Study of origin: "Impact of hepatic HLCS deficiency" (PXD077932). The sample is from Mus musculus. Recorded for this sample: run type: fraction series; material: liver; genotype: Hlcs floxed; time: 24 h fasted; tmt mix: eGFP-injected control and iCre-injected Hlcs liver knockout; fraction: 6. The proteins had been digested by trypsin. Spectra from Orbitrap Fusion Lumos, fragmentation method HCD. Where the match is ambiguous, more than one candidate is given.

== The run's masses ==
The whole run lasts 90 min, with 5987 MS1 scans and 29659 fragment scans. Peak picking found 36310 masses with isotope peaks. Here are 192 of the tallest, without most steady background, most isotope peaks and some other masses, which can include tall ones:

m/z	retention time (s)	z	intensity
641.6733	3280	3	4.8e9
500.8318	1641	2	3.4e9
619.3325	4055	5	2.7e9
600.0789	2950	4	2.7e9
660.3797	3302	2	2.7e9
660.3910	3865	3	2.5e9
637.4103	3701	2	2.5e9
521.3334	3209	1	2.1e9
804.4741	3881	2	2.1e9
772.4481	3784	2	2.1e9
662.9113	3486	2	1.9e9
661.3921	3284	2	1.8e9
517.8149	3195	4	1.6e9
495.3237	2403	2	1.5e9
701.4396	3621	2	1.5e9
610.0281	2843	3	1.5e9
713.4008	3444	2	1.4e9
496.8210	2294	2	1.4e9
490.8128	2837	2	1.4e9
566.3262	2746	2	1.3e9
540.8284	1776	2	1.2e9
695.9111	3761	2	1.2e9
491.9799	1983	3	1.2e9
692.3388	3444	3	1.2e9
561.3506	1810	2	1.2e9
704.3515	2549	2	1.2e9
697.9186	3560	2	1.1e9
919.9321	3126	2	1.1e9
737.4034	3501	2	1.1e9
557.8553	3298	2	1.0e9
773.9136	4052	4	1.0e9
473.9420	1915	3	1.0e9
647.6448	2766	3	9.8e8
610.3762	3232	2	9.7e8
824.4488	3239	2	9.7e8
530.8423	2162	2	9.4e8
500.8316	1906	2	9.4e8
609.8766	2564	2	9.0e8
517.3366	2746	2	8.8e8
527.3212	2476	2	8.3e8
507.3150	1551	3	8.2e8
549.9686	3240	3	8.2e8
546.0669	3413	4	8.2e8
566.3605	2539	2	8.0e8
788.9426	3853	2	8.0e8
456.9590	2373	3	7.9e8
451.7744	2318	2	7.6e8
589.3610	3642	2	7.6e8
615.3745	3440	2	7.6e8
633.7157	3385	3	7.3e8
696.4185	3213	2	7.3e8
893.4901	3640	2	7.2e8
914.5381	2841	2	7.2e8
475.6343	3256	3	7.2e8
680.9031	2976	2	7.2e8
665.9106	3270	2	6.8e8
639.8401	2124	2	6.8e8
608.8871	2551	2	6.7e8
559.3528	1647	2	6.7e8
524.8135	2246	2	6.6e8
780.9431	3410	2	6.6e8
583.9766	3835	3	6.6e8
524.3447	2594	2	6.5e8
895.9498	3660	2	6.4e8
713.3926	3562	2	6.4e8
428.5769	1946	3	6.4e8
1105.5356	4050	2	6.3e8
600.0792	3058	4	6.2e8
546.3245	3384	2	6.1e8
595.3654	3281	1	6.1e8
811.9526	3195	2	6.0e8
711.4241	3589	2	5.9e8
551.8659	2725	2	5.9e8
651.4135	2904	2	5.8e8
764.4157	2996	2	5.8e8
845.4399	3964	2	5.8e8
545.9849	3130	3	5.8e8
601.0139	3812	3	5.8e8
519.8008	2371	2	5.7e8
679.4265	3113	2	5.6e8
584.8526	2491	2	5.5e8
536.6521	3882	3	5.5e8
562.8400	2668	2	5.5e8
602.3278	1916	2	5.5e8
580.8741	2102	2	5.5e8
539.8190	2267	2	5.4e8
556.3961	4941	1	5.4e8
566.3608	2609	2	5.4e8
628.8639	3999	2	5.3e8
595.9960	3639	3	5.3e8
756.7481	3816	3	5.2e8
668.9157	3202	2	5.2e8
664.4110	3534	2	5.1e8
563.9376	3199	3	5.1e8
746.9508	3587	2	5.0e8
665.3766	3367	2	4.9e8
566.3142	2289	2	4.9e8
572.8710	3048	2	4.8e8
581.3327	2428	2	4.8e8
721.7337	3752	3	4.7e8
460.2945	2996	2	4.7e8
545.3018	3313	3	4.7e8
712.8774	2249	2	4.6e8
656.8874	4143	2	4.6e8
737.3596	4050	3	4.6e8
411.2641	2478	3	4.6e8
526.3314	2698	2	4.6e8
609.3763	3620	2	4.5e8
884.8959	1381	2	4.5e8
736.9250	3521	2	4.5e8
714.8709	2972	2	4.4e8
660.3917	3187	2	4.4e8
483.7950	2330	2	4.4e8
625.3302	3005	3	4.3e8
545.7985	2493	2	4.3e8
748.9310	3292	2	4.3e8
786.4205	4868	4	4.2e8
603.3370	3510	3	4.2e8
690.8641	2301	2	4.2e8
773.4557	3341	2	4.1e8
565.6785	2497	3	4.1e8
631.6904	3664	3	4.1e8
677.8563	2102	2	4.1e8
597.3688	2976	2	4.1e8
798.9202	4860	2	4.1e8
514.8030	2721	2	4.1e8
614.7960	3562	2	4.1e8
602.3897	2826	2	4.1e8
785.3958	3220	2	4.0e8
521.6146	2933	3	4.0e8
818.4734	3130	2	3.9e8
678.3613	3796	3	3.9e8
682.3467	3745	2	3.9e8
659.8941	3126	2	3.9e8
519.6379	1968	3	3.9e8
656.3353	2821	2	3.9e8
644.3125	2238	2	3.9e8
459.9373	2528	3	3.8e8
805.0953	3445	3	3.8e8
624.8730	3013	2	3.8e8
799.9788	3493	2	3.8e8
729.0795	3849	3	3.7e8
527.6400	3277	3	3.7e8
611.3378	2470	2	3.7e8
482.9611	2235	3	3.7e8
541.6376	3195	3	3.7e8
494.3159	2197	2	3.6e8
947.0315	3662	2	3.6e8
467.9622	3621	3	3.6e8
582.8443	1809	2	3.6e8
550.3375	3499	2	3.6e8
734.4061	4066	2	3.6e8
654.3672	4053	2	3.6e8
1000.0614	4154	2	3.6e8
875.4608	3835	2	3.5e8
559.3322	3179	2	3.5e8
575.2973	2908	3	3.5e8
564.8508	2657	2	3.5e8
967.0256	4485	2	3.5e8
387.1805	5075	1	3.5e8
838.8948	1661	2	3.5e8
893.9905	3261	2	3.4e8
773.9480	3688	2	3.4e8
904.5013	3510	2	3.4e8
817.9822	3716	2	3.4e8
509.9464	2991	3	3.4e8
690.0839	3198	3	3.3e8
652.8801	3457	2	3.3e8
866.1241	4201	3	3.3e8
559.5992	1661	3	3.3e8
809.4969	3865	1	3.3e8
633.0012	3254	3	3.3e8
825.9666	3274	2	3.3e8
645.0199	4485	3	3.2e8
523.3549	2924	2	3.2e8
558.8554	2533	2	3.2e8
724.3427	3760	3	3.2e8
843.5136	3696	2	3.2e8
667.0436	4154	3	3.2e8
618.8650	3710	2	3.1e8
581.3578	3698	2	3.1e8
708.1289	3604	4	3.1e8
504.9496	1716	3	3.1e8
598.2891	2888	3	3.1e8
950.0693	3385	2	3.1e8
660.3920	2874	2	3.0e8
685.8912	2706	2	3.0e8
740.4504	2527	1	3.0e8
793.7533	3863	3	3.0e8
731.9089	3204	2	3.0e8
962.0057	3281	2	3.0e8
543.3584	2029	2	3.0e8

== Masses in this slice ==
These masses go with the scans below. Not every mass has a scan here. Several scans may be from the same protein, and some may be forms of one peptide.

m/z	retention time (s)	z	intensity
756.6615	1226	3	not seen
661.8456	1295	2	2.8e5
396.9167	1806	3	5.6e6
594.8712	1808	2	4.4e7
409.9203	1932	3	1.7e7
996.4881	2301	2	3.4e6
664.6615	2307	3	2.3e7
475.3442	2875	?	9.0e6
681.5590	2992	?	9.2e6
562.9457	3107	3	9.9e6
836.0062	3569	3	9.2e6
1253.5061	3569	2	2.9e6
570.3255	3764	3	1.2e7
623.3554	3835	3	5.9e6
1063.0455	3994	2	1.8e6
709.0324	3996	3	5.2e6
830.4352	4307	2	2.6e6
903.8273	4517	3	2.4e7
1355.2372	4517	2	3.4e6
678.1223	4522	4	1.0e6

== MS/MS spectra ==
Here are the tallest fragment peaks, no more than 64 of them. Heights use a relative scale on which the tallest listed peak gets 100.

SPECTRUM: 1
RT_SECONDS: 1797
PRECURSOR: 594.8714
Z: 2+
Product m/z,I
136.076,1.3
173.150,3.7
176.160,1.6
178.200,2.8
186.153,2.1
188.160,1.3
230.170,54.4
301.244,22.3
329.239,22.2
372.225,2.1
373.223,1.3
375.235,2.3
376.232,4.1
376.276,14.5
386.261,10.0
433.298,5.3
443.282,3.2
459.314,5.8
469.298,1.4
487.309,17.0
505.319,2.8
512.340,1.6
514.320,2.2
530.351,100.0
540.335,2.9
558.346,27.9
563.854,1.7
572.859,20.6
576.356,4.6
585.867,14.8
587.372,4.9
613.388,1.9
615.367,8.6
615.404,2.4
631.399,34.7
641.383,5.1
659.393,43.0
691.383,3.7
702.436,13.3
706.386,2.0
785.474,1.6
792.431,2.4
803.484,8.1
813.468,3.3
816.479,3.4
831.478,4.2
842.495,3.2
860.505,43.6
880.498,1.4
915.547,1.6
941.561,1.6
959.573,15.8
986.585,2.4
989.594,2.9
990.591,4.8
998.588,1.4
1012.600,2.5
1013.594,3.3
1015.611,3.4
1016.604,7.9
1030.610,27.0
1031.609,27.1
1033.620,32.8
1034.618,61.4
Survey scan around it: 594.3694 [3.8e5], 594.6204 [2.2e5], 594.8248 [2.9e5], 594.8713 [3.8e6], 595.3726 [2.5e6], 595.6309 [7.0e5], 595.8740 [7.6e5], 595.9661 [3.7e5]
Annotated peaks: 376.276 is y1 +K[TMT6plex] | 433.298 is y2 +G | 530.351 is y3 +P | 631.399 is y4 +T | 702.436 is y5 +A | 803.484 is y6 +T | 860.505 is y7 +G | 329.239 is b1 +[TMT6plex]-V | 386.261 is b2 +G | 487.309 is b3 +T | 558.346 is b4 +A | 659.393 is b5 +T | 813.468 is b7 +PG | 512.340 is y3-H2O | 613.388 is y4-H2O | 785.474 is y6-H2O | 842.495 is y7-H2O | 469.298 is b3-H2O | 540.335 is b4-H2O | 641.383 is b5-H2O | 301.244 is a1 | 459.314 is a3 | 585.867 is p-H2O 2+ | 230.170 is intact tag
Candidates:
1. [TMT6plex]-VGTATPGK[TMT6plex] [99%]
Source protein: 1,4-alpha-glucan-branching enzyme (Gbe1, Q9D6Y9)

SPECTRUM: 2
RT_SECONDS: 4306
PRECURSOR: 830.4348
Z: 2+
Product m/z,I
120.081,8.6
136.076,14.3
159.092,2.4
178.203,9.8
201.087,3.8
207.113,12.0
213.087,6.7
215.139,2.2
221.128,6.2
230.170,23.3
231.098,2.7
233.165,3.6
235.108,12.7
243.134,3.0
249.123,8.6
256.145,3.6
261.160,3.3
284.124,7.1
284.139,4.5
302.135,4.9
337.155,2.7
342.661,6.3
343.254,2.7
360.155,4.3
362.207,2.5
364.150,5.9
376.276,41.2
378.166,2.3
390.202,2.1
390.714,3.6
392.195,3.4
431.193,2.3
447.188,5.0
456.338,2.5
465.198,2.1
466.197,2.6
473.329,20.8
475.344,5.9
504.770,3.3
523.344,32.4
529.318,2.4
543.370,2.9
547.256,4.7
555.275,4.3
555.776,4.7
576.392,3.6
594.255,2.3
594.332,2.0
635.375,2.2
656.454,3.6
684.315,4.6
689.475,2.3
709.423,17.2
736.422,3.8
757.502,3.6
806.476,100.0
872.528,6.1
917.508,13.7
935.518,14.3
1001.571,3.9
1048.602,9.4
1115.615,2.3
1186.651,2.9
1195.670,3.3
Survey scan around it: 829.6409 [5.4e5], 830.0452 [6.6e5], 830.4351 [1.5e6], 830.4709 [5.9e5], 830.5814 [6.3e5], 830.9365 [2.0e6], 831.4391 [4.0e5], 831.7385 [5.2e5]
Annotated peaks: 376.276 is y1 +K[TMT6plex] | 523.344 is y2 +F | 709.423 is y3 +W | 806.476 is y4 +P | 935.518 is y5 +E | 1048.602 is y6 +L | 1195.670 is y7 +F | 235.108 is b2 +YA | 364.150 is b3 +E | 465.198 is b4 +T | 917.508 is y5-H2O | 447.188 is b4-H2O | 594.255 is b5-H2O | 207.113 is a2 | 201.087 is internal AE | 213.087 is internal ET-H2O | 215.139 is internal LE-CO | 221.128 is internal TF-CO | 231.098 is internal ET | 233.165 is internal FL-CO | 243.134 is internal LE | 249.123 is internal TF | 256.145 is internal PW-CO | 261.160 is internal FL | 284.124 is internal AET-H2O | 284.139 is internal PW | 302.135 is internal AET | 360.155 is internal ETF-H2O | 362.207 is internal TFL | 378.166 is internal ETF | 390.202 is internal FLE | 120.081 is imm. F | 136.076 is imm. Y | 159.092 is imm. W | 230.170 is intact tag
Candidates:
1. YAETFLEPWFK[TMT6plex] [99%]
Source protein: THUMP domain-containing protein 1 (Thumpd1, Q99J36)

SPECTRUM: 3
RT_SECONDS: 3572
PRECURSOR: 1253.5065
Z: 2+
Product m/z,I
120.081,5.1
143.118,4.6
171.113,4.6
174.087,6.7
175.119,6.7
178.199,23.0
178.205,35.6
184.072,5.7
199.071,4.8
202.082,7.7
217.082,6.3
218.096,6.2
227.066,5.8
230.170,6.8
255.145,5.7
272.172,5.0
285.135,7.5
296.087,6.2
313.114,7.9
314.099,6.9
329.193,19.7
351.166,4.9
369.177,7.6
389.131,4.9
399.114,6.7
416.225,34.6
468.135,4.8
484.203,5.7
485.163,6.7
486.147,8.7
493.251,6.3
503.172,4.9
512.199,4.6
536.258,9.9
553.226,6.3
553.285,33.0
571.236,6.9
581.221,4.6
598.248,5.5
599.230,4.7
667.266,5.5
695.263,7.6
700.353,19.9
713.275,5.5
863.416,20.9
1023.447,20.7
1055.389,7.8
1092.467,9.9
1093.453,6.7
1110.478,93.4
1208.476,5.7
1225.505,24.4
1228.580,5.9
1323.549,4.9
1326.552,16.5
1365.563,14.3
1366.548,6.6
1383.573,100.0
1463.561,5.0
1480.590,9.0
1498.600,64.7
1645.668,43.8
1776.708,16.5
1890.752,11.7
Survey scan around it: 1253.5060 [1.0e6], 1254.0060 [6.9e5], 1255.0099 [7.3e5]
Annotated peaks: 175.119 is y1 +R | 272.172 is y2 +P | 329.193 is y3 +G | 416.225 is y4 +S | 553.285 is y5 +H | 700.353 is y6 +F | 863.416 is y7 +Y | 1023.447 is y8 +C[Carbamidomethyl] | 1110.478 is y9 +S | 1225.505 is y10 +D | 1326.552 is y11 +T | 1383.573 is y12 +G | 1498.600 is y13 +D | 1645.668 is y14 +F | 1776.708 is y15 +M | 1890.752 is y16 +N | 202.082 is b2 +NS | 503.172 is b5 +EDG | 255.145 is y2-NH3 | 536.258 is y5-NH3 | 1092.467 is y9-H2O | 1093.453 is y9-NH3 | 1208.476 is y10-NH3 | 1365.563 is y12-H2O | 1366.548 is y12-NH3 | 1480.590 is y13-H2O | 184.072 is b2-H2O | 313.114 is b3-H2O | 314.099 is b3-NH3 | 485.163 is b5-H2O | 486.147 is b5-NH3 | 598.248 is b6-H2O | 599.230 is b6-NH3 | 713.275 is b7-NH3 | 174.087 is a2 | 143.118 is internal GL-CO | 171.113 is internal GL | 199.071 is internal SE-H2O | 217.082 is internal SE | 285.135 is internal FH | 389.131 is internal SEDG | 120.081 is imm. F
Candidates:
1. NSEDGLNMFDGTDSC[Carbamidomethyl]YFHSGPR [99%]
Source protein: 1,4-alpha-glucan-branching enzyme (Gbe1, Q9D6Y9)

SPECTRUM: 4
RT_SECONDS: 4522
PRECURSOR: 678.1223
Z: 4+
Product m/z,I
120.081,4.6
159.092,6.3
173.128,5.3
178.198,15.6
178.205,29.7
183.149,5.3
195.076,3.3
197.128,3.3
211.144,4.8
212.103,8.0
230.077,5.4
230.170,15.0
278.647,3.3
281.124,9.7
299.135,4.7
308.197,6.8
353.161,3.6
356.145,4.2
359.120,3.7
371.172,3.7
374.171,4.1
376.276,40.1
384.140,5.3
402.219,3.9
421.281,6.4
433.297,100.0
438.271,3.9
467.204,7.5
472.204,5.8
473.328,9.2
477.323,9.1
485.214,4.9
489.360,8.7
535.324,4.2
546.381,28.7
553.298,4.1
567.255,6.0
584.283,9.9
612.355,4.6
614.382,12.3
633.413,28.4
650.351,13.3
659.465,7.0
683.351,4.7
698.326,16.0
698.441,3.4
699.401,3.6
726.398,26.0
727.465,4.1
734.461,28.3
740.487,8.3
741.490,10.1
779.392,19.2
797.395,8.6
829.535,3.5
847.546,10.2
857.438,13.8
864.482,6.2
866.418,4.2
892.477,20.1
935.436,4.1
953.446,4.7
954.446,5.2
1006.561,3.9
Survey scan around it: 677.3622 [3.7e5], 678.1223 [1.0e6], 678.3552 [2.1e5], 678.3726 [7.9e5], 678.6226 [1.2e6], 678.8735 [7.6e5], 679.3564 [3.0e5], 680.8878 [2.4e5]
Annotated peaks: 376.276 is y1 +K[TMT6plex] | 433.297 is y2 +G | 546.381 is y3 +L | 633.413 is y4 +S | 734.461 is y5 +T | 847.546 is y6 +L | 212.103 is b2 +NP | 299.135 is b3 +S | 485.214 is b4 +W | 584.283 is b5 +V | 698.326 is b6 +N | 797.395 is b7 +V | 829.535 is y6-H2O | 195.076 is b2-NH3 | 281.124 is b3-H2O | 467.204 is b4-H2O | 567.255 is b5-NH3 | 866.418 is b8-H2O | 953.446 is b9-H2O | 183.149 is internal PL-CO | 211.144 is internal PL | 230.077 is internal ND | 308.197 is internal PPL | 353.161 is internal PSW-H2O | 359.120 is internal NDE | 371.172 is internal PSW | 421.281 is internal PPLL | 438.271 is internal PLLN | 472.204 is internal LNDE | 535.324 is internal PPLLN | 553.298 is internal PLLND | 650.351 is internal PPLLND | 683.351 is internal PSWVNV | 159.092 is imm. W | 230.170 is intact tag | 954.446 is b9-H2O 13C
Candidates:
1. NPSWVNVSSPPLLNDELLTSLGK[TMT6plex] [99%]
Source protein: Aldo-keto reductase family 1 member D1 (Akr1d1, Q8VCX1)

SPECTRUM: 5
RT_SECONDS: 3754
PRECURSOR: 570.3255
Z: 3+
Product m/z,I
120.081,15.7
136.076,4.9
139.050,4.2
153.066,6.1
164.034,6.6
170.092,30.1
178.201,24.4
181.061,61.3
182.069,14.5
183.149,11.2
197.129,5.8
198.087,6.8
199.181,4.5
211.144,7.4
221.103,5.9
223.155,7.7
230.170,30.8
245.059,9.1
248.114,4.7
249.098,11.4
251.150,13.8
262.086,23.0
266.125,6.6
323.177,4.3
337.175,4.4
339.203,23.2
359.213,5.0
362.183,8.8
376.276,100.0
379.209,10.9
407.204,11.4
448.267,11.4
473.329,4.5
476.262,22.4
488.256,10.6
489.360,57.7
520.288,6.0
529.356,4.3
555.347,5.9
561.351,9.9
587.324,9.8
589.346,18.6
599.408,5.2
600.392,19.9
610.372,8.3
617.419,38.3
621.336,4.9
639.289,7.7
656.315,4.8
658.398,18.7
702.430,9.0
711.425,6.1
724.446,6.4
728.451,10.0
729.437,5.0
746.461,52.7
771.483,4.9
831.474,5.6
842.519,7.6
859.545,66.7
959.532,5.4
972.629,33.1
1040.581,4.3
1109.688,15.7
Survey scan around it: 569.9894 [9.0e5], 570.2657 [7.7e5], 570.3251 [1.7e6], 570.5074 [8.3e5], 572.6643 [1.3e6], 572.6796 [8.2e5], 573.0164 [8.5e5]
Annotated peaks: 376.276 is y1 +K[TMT6plex] | 489.360 is y2 +I | 617.419 is y3 +Q | 746.461 is y4 +E | 859.545 is y5 +L | 972.629 is y6 +L | 1109.688 is y7 +H | 555.347 is y7 2+ | 724.446 is y10 2+ +PLQ | 262.086 is b2 +NM[Oxidation] | 599.408 is y3-H2O | 600.392 is y3-NH3 | 728.451 is y4-H2O | 729.437 is y4-NH3 | 842.519 is y5-NH3 | 610.372 is y8-H2O 2+ | 198.087 is b2-CH4SO | 245.059 is b2-NH3 | 183.149 is internal PL-CO | 211.144 is internal PL | 223.155 is internal HL-CO | 251.150 is internal HL | 266.125 is internal QH | 339.203 is internal PLQ | 379.209 is internal LQH | 476.262 is internal PLQH | 589.346 is internal PLQHL | 702.430 is internal PLQHLL | 230.170 is intact tag
Candidates:
1. NM[Oxidation]PLQHLLEQIK[TMT6plex] [99%]
Source protein: Desmoplakin (Dsp, E9Q557)

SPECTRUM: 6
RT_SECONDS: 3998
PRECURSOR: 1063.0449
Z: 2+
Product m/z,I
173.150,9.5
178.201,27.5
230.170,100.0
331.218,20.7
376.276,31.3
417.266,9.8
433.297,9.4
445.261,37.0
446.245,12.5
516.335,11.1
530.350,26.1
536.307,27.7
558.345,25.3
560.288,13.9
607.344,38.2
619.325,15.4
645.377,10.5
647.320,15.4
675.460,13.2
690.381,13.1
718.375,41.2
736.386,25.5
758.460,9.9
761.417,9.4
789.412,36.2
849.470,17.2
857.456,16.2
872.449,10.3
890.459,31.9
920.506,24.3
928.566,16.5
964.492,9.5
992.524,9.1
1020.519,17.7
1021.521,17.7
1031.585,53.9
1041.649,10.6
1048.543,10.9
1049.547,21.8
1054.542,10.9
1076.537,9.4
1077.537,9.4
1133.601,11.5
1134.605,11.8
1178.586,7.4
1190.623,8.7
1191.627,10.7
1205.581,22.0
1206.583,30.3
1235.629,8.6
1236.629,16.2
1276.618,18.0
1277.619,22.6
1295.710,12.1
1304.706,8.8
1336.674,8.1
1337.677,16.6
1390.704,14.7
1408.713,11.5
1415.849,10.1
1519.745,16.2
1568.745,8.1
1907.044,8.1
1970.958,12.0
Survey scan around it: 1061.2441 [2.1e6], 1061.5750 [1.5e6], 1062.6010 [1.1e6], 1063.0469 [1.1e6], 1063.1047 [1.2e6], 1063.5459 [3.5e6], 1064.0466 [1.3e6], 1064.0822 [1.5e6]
Annotated peaks: 376.276 is y1 +K[TMT6plex] | 536.307 is y2 +C[Carbamidomethyl] | 607.344 is y3 +A | 736.386 is y4 +E | 849.470 is y5 +L | 920.506 is y6 +A | 1049.547 is y7 +E | 1235.629 is y8 +W | 1336.674 is y9 +T | 331.218 is b1 +[TMT6plex]-T | 445.261 is b2 +N | 558.345 is b3 +L | 718.375 is b4 +C[Carbamidomethyl] | 789.412 is b5 +A | 890.459 is b6 +T | 1076.537 is b7 +W | 1205.581 is b8 +E | 1276.618 is b9 +A | 872.449 is b6-H2O | 417.266 is a2 | 530.350 is a3 | 690.381 is a4 | 761.417 is a5 | 1048.543 is a7 | 230.170 is intact tag | 1077.537 is b7 13C | 1206.583 is b8 13C | 1277.619 is b9 13C
Candidates:
1. [TMT6plex]-TNLC[Carbamidomethyl]ATWEALEAC[Carbamidomethyl]K[TMT6plex] [99%]
Source protein: Aldo-keto reductase family 1 member D1 (Akr1d1, Q8VCX1)

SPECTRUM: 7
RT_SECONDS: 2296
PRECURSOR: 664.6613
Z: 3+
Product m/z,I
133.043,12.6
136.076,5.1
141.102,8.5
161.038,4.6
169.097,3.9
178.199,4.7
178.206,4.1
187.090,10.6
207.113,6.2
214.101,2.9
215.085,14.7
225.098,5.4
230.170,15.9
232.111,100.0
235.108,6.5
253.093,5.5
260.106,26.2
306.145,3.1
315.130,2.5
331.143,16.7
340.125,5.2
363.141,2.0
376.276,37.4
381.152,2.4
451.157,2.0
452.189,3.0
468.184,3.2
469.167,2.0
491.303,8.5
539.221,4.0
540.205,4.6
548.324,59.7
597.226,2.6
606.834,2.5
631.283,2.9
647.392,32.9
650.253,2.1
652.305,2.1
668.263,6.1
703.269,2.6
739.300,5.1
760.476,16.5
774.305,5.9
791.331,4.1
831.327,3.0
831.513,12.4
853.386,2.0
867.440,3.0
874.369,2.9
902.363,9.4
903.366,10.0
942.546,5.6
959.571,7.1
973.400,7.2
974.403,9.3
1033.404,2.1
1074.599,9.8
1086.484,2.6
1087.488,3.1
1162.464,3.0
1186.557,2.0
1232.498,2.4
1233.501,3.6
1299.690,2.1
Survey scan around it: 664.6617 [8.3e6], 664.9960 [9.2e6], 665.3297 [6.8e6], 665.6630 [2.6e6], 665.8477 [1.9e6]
Annotated peaks: 376.276 is y1 +K[TMT6plex] | 491.303 is y2 +D | 548.324 is y3 +G | 647.392 is y4 +V | 760.476 is y5 +L | 831.513 is y6 +A | 959.571 is y7 +Q | 1074.599 is y8 +D | 260.106 is b2 +C[Carbamidomethyl]V | 331.143 is b3 +A | 1033.404 is b9 | 1232.498 is b11 +QA | 942.546 is y7-NH3 | 133.043 is a1 | 232.111 is a2 | 207.113 is internal AY-CO | 225.098 is internal SH | 235.108 is internal AY | 253.093 is internal HD | 306.145 is internal AYA | 315.130 is internal DQA | 340.125 is internal SHD | 381.152 is internal HDQ | 452.189 is internal HDQA | 468.184 is internal SHDQ | 469.167 is internal ESHD | 136.076 is imm. Y | 230.170 is intact tag | 1233.501 is b11 13C
Candidates:
1. C[Carbamidomethyl]VAYAESHDQALVGDK[TMT6plex] [99%]
Source protein: 1,4-alpha-glucan-branching enzyme (Gbe1, Q9D6Y9)

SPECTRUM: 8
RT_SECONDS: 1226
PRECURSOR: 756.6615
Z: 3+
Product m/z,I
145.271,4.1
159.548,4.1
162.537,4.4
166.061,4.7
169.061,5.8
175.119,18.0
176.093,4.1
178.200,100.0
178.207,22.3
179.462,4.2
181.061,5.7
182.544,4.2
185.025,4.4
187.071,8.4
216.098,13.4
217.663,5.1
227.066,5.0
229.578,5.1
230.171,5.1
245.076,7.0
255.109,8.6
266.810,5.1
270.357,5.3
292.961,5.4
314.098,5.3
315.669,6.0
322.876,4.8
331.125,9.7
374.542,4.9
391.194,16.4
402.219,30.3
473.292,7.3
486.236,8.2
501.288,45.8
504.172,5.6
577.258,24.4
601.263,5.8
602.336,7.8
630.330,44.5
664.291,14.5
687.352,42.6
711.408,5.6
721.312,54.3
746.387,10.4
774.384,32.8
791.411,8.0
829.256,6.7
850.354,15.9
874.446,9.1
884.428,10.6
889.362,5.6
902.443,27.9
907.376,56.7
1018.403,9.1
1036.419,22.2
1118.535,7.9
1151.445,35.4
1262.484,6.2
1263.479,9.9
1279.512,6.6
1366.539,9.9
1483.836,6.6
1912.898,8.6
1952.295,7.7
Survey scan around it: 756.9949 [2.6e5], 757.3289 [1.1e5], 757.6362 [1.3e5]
Annotated peaks: 175.119 is y1 +R | 391.194 is y3 +SE | 577.258 is y5 +GE | 664.291 is y6 +S | 721.312 is y7 +G | 850.354 is y8 +E | 907.376 is y9 +G | 1036.419 is y10 +E | 1151.445 is y11 +D | 1279.512 is y12 +Q | 1366.539 is y13 +S | 402.219 is b2 +[TMT6plex]-GD | 501.288 is b3 +V | 630.330 is b4 +E | 687.352 is b5 +G | 774.384 is b6 +S | 902.443 is b7 +Q | 889.362 is y9-H2O | 1018.403 is y10-H2O | 1262.484 is y12-NH3 | 884.428 is b7-H2O | 473.292 is a3 | 602.336 is a4 | 746.387 is a6 | 874.446 is a7 | 169.061 is internal EG-H2O | 187.071 is internal EG | 216.098 is internal SQ | 227.066 is internal DE-H2O | 245.076 is internal DE | 331.125 is internal SQD | 230.171 is intact tag
Candidates:
1. [TMT6plex]-GDVEGSQSQDEGEGSGESER [99%]
Source protein: Structural maintenance of chromosomes protein 3 (Smc3, Q9CW03)

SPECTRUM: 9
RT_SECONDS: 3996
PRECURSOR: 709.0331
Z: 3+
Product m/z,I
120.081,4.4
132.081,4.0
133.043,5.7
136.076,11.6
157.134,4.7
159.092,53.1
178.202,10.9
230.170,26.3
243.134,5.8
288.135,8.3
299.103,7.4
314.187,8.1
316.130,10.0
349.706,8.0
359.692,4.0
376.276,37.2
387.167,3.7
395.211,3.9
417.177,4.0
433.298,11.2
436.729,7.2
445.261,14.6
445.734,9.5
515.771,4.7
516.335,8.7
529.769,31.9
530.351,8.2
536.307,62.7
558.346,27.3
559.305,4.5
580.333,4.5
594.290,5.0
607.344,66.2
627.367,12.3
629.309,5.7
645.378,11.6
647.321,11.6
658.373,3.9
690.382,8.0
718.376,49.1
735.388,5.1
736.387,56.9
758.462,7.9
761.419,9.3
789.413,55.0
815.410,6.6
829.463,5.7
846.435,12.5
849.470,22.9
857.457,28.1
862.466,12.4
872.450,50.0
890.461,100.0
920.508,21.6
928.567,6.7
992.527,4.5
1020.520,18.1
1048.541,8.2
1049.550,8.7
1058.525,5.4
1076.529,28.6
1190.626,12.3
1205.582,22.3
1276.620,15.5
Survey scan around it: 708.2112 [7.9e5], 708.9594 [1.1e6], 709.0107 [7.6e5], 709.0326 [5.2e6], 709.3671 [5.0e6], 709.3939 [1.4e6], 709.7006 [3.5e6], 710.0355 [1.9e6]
Same neutral mass as scan 6, at another charge and at about the same time. Recurring here: scan 6's b9, y1, y2, y3, y4, y5, y6 and y7.
Annotated peaks: 376.276 is y1 +K[TMT6plex] | 536.307 is y2 +C[Carbamidomethyl] | 607.344 is y3 +A | 736.387 is y4 +E | 849.470 is y5 +L | 920.508 is y6 +A | 1049.550 is y7 +E | 445.261 is b2 +[TMT6plex]-TN | 558.346 is b3 +L | 718.376 is b4 +C[Carbamidomethyl] | 789.413 is b5 +A | 890.461 is b6 +T | 1205.582 is b8 +WE | 1276.620 is b9 +A | 359.692 is y4-H2O 2+ | 872.450 is b6-H2O | 1058.525 is b7-H2O | 530.351 is a3 | 690.382 is a4 | 761.419 is a5 | 862.466 is a6 | 243.134 is internal LE | 288.135 is internal TW | 316.130 is internal WE | 387.167 is internal WEA | 417.177 is internal TWE | 133.043 is imm. C(cam) | 159.092 is imm. W | 230.170 is intact tag
Candidates:
1. [TMT6plex]-TNLC[Carbamidomethyl]ATWEALEAC[Carbamidomethyl]K[TMT6plex] [99%]
Source protein: Aldo-keto reductase family 1 member D1 (Akr1d1, Q8VCX1)

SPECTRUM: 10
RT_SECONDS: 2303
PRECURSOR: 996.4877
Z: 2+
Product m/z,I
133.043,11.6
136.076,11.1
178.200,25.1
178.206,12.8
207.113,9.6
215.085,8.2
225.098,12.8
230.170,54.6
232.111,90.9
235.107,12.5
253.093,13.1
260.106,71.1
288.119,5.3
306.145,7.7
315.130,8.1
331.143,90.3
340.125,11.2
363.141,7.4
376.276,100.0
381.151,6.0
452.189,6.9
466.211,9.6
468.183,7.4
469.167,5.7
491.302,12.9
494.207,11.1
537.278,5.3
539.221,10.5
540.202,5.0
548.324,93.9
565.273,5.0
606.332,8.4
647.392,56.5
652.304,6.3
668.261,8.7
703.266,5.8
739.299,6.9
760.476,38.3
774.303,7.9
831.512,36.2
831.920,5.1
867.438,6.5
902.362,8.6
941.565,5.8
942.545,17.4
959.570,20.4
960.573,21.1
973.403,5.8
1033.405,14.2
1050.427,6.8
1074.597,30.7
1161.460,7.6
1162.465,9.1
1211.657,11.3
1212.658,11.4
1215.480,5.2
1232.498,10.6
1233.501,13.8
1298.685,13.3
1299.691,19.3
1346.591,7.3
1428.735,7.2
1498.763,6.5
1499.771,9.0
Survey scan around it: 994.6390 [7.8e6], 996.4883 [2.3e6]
Same neutral mass as scan 7, at another charge and at about the same time. Recurring here: scan 7's y1, y2, y3, y4, y5, y6, y7 and y8.
Annotated peaks: 376.276 is y1 +K[TMT6plex] | 491.302 is y2 +D | 548.324 is y3 +G | 647.392 is y4 +V | 760.476 is y5 +L | 831.512 is y6 +A | 959.570 is y7 +Q | 1074.597 is y8 +D | 1211.657 is y9 +H | 606.332 is y9 2+ | 1298.685 is y10 +S | 1498.763 is y12 +AE | 260.106 is b2 +C[Carbamidomethyl]V | 331.143 is b3 +A | 494.207 is b4 +Y | 1033.405 is b9 | 1161.460 is b10 +Q | 1232.498 is b11 +A | 941.565 is y7-H2O | 942.545 is y7-NH3 | 1215.480 is b11-NH3 | 133.043 is a1 | 232.111 is a2 | 466.211 is a4 | 207.113 is internal AY-CO | 225.098 is internal SH | 235.107 is internal AY | 253.093 is internal HD | 288.119 is internal AES | 306.145 is internal AYA | 315.130 is internal DQA | 340.125 is internal SHD | 381.151 is internal HDQ | 452.189 is internal HDQA | 468.183 is internal SHDQ | 469.167 is internal ESHD | 136.076 is imm. Y | 230.170 is intact tag | 960.573 is y7 13C | 1162.465 is b10 13C | 1212.658 is y9 13C | 1233.501 is b11 13C | 1299.691 is y10 13C | 1499.771 is y12 13C
Candidates:
1. C[Carbamidomethyl]VAYAESHDQALVGDK[TMT6plex] [99%]
Source protein: 1,4-alpha-glucan-branching enzyme (Gbe1, Q9D6Y9)

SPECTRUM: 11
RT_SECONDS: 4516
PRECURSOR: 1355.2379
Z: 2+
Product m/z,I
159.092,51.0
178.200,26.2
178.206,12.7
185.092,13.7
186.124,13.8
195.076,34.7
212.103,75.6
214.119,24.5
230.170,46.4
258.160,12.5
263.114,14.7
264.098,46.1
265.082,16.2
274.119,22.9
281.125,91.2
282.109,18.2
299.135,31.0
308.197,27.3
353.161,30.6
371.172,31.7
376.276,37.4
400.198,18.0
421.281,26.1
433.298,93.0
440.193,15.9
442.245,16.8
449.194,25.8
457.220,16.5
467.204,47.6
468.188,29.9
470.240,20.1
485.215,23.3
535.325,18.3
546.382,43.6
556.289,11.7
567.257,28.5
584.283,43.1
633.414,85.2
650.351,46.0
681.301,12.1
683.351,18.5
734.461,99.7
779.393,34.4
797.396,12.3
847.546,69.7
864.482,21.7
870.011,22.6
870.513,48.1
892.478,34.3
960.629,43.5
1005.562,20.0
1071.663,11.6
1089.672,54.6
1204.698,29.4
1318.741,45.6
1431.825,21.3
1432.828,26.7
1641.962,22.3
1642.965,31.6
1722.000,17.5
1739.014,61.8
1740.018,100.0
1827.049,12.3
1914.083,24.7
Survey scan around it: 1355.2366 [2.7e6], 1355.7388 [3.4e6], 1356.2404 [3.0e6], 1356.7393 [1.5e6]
The same neutral mass as scan 4, in a different charge state and at about the same time. Recurring here: scan 4's b5, b7, y1, y2, y3, y4, y5 and y6.
Annotated peaks: 376.276 is y1 +K[TMT6plex] | 433.298 is y2 +G | 546.382 is y3 +L | 633.414 is y4 +S | 734.461 is y5 +T | 847.546 is y6 +L | 960.629 is y7 +L | 1089.672 is y8 +E | 1204.698 is y9 +D | 1318.741 is y10 +N | 1431.825 is y11 +L | 1641.962 is y13 +PL | 1739.014 is y14 +P | 870.011 is y14 2+ | 212.103 is b2 +NP | 299.135 is b3 +S | 485.215 is b4 +W | 584.283 is b5 +V | 797.396 is b7 +NV | 1071.663 is y8-H2O | 1722.000 is y14-NH3 | 195.076 is b2-NH3 | 281.125 is b3-H2O | 282.109 is b3-NH3 | 467.204 is b4-H2O | 468.188 is b4-NH3 | 567.257 is b5-NH3 | 681.301 is b6-NH3 | 457.220 is a4 | 556.289 is a5 | 185.092 is internal PS | 186.124 is internal VN-CO | 214.119 is internal VN | 274.119 is internal SW | 308.197 is internal PPL | 353.161 is internal PSW-H2O | 371.172 is internal PSW | 400.198 is internal WVN | 421.281 is internal PPLL | 470.240 is internal PSWV | 535.325 is internal PPLLN | 650.351 is internal PPLLND | 683.351 is internal PSWVNV | 159.092 is imm. W | 230.170 is intact tag | 1432.828 is y11 13C | 1642.965 is y13 13C | 1740.018 is y14 13C
Candidates:
1. NPSWVNVSSPPLLNDELLTSLGK[TMT6plex] [99%]
Source protein: Aldo-keto reductase family 1 member D1 (Akr1d1, Q8VCX1)

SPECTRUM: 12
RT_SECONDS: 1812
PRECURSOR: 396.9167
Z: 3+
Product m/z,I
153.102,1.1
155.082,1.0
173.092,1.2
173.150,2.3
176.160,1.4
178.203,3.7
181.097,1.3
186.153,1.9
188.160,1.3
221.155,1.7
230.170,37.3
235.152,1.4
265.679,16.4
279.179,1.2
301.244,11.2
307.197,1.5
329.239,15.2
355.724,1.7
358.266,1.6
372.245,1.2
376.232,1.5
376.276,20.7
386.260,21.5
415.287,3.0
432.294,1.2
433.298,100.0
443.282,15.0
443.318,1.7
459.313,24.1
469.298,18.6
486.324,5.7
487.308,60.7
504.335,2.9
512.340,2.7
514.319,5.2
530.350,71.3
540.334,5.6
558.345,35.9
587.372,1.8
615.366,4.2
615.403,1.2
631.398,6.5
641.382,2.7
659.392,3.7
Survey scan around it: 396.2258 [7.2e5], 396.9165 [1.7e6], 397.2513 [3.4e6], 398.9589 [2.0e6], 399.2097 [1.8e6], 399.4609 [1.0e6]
Same neutral mass as scan 1, at another charge and at about the same time. Shared peaks include that scan's b2, b3, b4, b5, y1, y2, y3 and y4.
Annotated peaks: 376.276 is y1 +K[TMT6plex] | 433.298 is y2 +G | 530.350 is y3 +P | 265.679 is y3 2+ | 631.398 is y4 +T | 329.239 is b1 +[TMT6plex]-V | 386.260 is b2 +G | 487.308 is b3 +T | 558.345 is b4 +A | 659.392 is b5 +T | 415.287 is y2-H2O | 512.340 is y3-H2O | 307.197 is y4-H2O 2+ | 469.298 is b3-H2O | 540.334 is b4-H2O | 641.382 is b5-H2O | 301.244 is a1 | 358.266 is a2 | 459.313 is a3 | 155.082 is internal PG | 173.092 is internal TA | 230.170 is intact tag
Candidates:
1. [TMT6plex]-VGTATPGK[TMT6plex] [99%]
Source protein: 1,4-alpha-glucan-branching enzyme (Gbe1, Q9D6Y9)

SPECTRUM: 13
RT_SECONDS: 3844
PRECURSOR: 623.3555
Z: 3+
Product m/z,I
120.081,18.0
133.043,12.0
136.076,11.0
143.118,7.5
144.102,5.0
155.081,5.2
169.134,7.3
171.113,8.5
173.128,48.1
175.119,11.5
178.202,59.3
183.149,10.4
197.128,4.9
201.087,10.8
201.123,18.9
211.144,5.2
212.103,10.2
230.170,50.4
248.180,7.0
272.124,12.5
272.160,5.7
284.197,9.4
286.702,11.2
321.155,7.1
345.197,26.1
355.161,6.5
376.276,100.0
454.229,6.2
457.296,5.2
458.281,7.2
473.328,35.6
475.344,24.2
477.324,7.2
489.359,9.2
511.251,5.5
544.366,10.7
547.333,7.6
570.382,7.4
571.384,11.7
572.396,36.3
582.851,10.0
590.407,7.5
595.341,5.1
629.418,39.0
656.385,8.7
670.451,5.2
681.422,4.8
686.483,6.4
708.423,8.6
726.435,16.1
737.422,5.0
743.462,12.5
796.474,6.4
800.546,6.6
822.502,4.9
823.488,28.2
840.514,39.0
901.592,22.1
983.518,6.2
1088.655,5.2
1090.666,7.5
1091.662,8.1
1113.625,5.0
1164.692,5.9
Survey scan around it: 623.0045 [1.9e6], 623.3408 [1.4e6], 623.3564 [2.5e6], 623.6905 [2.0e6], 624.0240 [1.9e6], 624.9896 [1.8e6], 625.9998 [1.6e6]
Annotated peaks: 376.276 is y1 +K[TMT6plex] | 475.344 is y2 +V | 572.396 is y3 +P | 286.702 is y3 2+ | 629.418 is y4 +G | 743.462 is y5 +N | 840.514 is y6 +P | 1113.625 is y8 +LC[Carbamidomethyl] | 201.123 is b2 +TV | 272.160 is b3 +A | 726.435 is y5-NH3 | 823.488 is y6-NH3 | 983.518 is y7-NH3 | 454.229 is b5-H2O | 737.422 is b8-H2O | 173.128 is a2 | 143.118 is internal VA-CO | 155.081 is internal GP | 169.134 is internal PV-CO | 171.113 is internal VA | 197.128 is internal PV | 201.087 is internal AE | 212.103 is internal PN | 272.124 is internal AEA | 284.197 is internal LGI | 133.043 is imm. C(cam) | 230.170 is intact tag
Candidates:
1. TVAEALGILC[Carbamidomethyl]PNGPVK[TMT6plex] [99%]
Source protein: Beta-galactosidase (Glb1, P23780)

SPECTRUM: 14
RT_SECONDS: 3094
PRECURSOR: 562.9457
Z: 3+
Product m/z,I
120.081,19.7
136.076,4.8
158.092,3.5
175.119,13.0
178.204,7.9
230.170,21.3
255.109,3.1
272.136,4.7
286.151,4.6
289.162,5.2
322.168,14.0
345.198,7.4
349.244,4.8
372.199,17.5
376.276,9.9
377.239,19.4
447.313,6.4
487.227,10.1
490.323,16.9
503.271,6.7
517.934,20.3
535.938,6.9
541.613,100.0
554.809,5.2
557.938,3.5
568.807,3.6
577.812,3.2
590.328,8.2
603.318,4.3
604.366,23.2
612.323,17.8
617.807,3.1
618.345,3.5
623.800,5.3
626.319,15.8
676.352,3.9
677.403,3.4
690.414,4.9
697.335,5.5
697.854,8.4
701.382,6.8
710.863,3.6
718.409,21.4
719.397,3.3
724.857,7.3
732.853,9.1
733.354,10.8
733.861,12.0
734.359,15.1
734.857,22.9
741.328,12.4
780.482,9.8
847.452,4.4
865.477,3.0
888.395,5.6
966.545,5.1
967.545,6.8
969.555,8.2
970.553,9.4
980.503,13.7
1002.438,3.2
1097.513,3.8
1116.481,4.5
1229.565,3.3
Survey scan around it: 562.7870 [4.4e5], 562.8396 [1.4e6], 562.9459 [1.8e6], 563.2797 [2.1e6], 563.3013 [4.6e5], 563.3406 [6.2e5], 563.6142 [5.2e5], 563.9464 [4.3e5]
Annotated peaks: 175.119 is y1 +R | 289.162 is y2 +N | 377.239 is b1 +[TMT6plex]-F | 490.323 is b2 +L | 604.366 is b3 +N | 718.409 is b4 +N | 865.477 is b5 +F | 980.503 is b6 +D | 568.807 is b7 2+ +R | 626.319 is b8 2+ +D | 158.092 is y1-NH3 | 272.136 is y2-NH3 | 372.199 is y3-CH4SO | 487.227 is y4-CH4SO | 701.382 is b4-NH3 | 617.807 is b8-NH3 2+ | 349.244 is a1 | 690.414 is a4 | 541.613 is p-CH4SO 3+ | 120.081 is imm. F | 230.170 is intact tag
Candidates:
1. [TMT6plex]-FLNNFDRDM[Oxidation]NR [99%]
Source protein: 1,4-alpha-glucan-branching enzyme (Gbe1, Q9D6Y9)
Likely interfering peptide: [TMT6plex]-WTTTQYTEAK[TMT6plex] (3+), giving 376.276 is y1 | 447.313 is y2 | 618.345 is b3 | 677.403 is y4 | 719.397 is b4 | 847.452 is b5

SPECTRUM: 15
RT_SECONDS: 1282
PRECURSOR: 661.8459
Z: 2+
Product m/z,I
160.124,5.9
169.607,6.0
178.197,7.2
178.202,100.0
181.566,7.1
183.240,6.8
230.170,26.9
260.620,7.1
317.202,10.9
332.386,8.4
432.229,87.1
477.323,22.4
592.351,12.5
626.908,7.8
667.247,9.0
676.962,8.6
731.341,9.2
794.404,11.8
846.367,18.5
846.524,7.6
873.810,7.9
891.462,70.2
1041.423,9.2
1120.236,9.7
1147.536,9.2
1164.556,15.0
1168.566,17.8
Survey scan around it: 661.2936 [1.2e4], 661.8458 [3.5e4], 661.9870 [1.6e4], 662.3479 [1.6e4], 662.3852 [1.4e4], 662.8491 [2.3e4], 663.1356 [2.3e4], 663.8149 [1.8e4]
Annotated peaks: 477.323 is y2 +TK[TMT6plex] | 592.351 is y3 +D | 794.404 is y5 +SD | 891.462 is y6 +P | 317.202 is b1 +[TMT6plex]-S | 432.229 is b2 +D | 731.341 is b5 +PSD | 846.367 is b6 +D | 230.170 is intact tag
Candidates:
1. [TMT6plex]-SDPSDDTK[TMT6plex] [98%]
Source protein: Desmoplakin (Dsp, E9Q557) (or a close relative)

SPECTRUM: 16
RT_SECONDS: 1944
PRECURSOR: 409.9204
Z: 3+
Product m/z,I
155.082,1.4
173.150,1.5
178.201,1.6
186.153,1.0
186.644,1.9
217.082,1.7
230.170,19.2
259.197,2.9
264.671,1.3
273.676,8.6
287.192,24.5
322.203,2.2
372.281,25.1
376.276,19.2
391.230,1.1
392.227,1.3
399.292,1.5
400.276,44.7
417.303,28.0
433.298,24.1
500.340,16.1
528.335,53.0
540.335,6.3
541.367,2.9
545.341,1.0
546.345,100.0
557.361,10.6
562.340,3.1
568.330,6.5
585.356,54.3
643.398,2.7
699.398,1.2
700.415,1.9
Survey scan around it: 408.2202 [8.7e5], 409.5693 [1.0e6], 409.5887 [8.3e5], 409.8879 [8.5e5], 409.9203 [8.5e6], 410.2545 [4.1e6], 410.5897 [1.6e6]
Annotated peaks: 376.276 is y1 +K[TMT6plex] | 433.298 is y2 +G | 546.345 is y3 +P[Oxidation] | 273.676 is y3 2+ | 643.398 is y4 +P | 322.203 is y4 2+ | 700.415 is y5 +G | 287.192 is b1 +[TMT6plex]-G | 400.276 is b2 +L | 528.335 is b3 +Q | 585.356 is b4 +G | 568.330 is b4-NH3 | 259.197 is a1 | 372.281 is a2 | 500.340 is a3 | 557.361 is a4 | 155.082 is internal GP | 230.170 is intact tag
Candidates:
1. [TMT6plex]-GLQGPP[Oxidation]GK[TMT6plex] [90%]
Source protein: Mannose-binding protein C (Mbl2, P41317) (or a close relative)

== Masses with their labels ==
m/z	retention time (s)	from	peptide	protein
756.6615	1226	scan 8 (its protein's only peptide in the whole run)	[TMT6plex]-GDVEGSQSQDEGEGSGESER	Smc3 (rests on one peptide)
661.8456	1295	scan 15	[TMT6plex]-SDPSDDTK[TMT6plex]	Dsp (or a close relative)
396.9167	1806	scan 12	[TMT6plex]-VGTATPGK[TMT6plex]	Gbe1
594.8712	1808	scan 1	[TMT6plex]-VGTATPGK[TMT6plex]	Gbe1
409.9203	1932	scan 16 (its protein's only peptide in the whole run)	[TMT6plex]-GLQGPP[Oxidation]GK[TMT6plex]	Mbl2 (or a close relative) (rests on one peptide)
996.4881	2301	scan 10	C[Carbamidomethyl]VAYAESHDQALVGDK[TMT6plex]	Gbe1
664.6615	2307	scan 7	C[Carbamidomethyl]VAYAESHDQALVGDK[TMT6plex]	Gbe1
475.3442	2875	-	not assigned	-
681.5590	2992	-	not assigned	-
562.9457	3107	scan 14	[TMT6plex]-FLNNFDRDM[Oxidation]NR	Gbe1
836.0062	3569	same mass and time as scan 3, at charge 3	NSEDGLNMFDGTDSC[Carbamidomethyl]YFHSGPR	Gbe1
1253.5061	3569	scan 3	NSEDGLNMFDGTDSC[Carbamidomethyl]YFHSGPR	Gbe1
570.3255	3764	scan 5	NM[Oxidation]PLQHLLEQIK[TMT6plex]	Dsp
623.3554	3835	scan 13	TVAEALGILC[Carbamidomethyl]PNGPVK[TMT6plex]	Glb1
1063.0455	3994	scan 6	[TMT6plex]-TNLC[Carbamidomethyl]ATWEALEAC[Carbamidomethyl]K[TMT6plex]	Akr1d1
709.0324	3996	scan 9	[TMT6plex]-TNLC[Carbamidomethyl]ATWEALEAC[Carbamidomethyl]K[TMT6plex]	Akr1d1
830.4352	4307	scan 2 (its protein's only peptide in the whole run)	YAETFLEPWFK[TMT6plex]	Thumpd1 (rests on one peptide)
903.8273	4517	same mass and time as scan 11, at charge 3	NPSWVNVSSPPLLNDELLTSLGK[TMT6plex]	Akr1d1
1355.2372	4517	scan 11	NPSWVNVSSPPLLNDELLTSLGK[TMT6plex]	Akr1d1
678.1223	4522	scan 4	NPSWVNVSSPPLLNDELLTSLGK[TMT6plex]	Akr1d1

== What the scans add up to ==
- Scans 1, 3, 7, 10, 12 and 14: 4 peptides of 1,4-alpha-glucan-branching enzyme (Gbe1, Q9D6Y9). These scans cover residues 295-316, 473-488, 579-589 and 638-645 of its 702 residues.
- Scans 4, 6, 9 and 11: 2 peptides of Aldo-keto reductase family 1 member D1 (Akr1d1, Q8VCX1). These scans cover residues 144-157 and 226-248 of its 325 residues.
- Scans 5 and 15: 2 peptides of Desmoplakin (Dsp, E9Q557). These scans cover residues 420-431 and 2418-2425 of its 2883 residues. 1 of the peptides could also come from a close relative.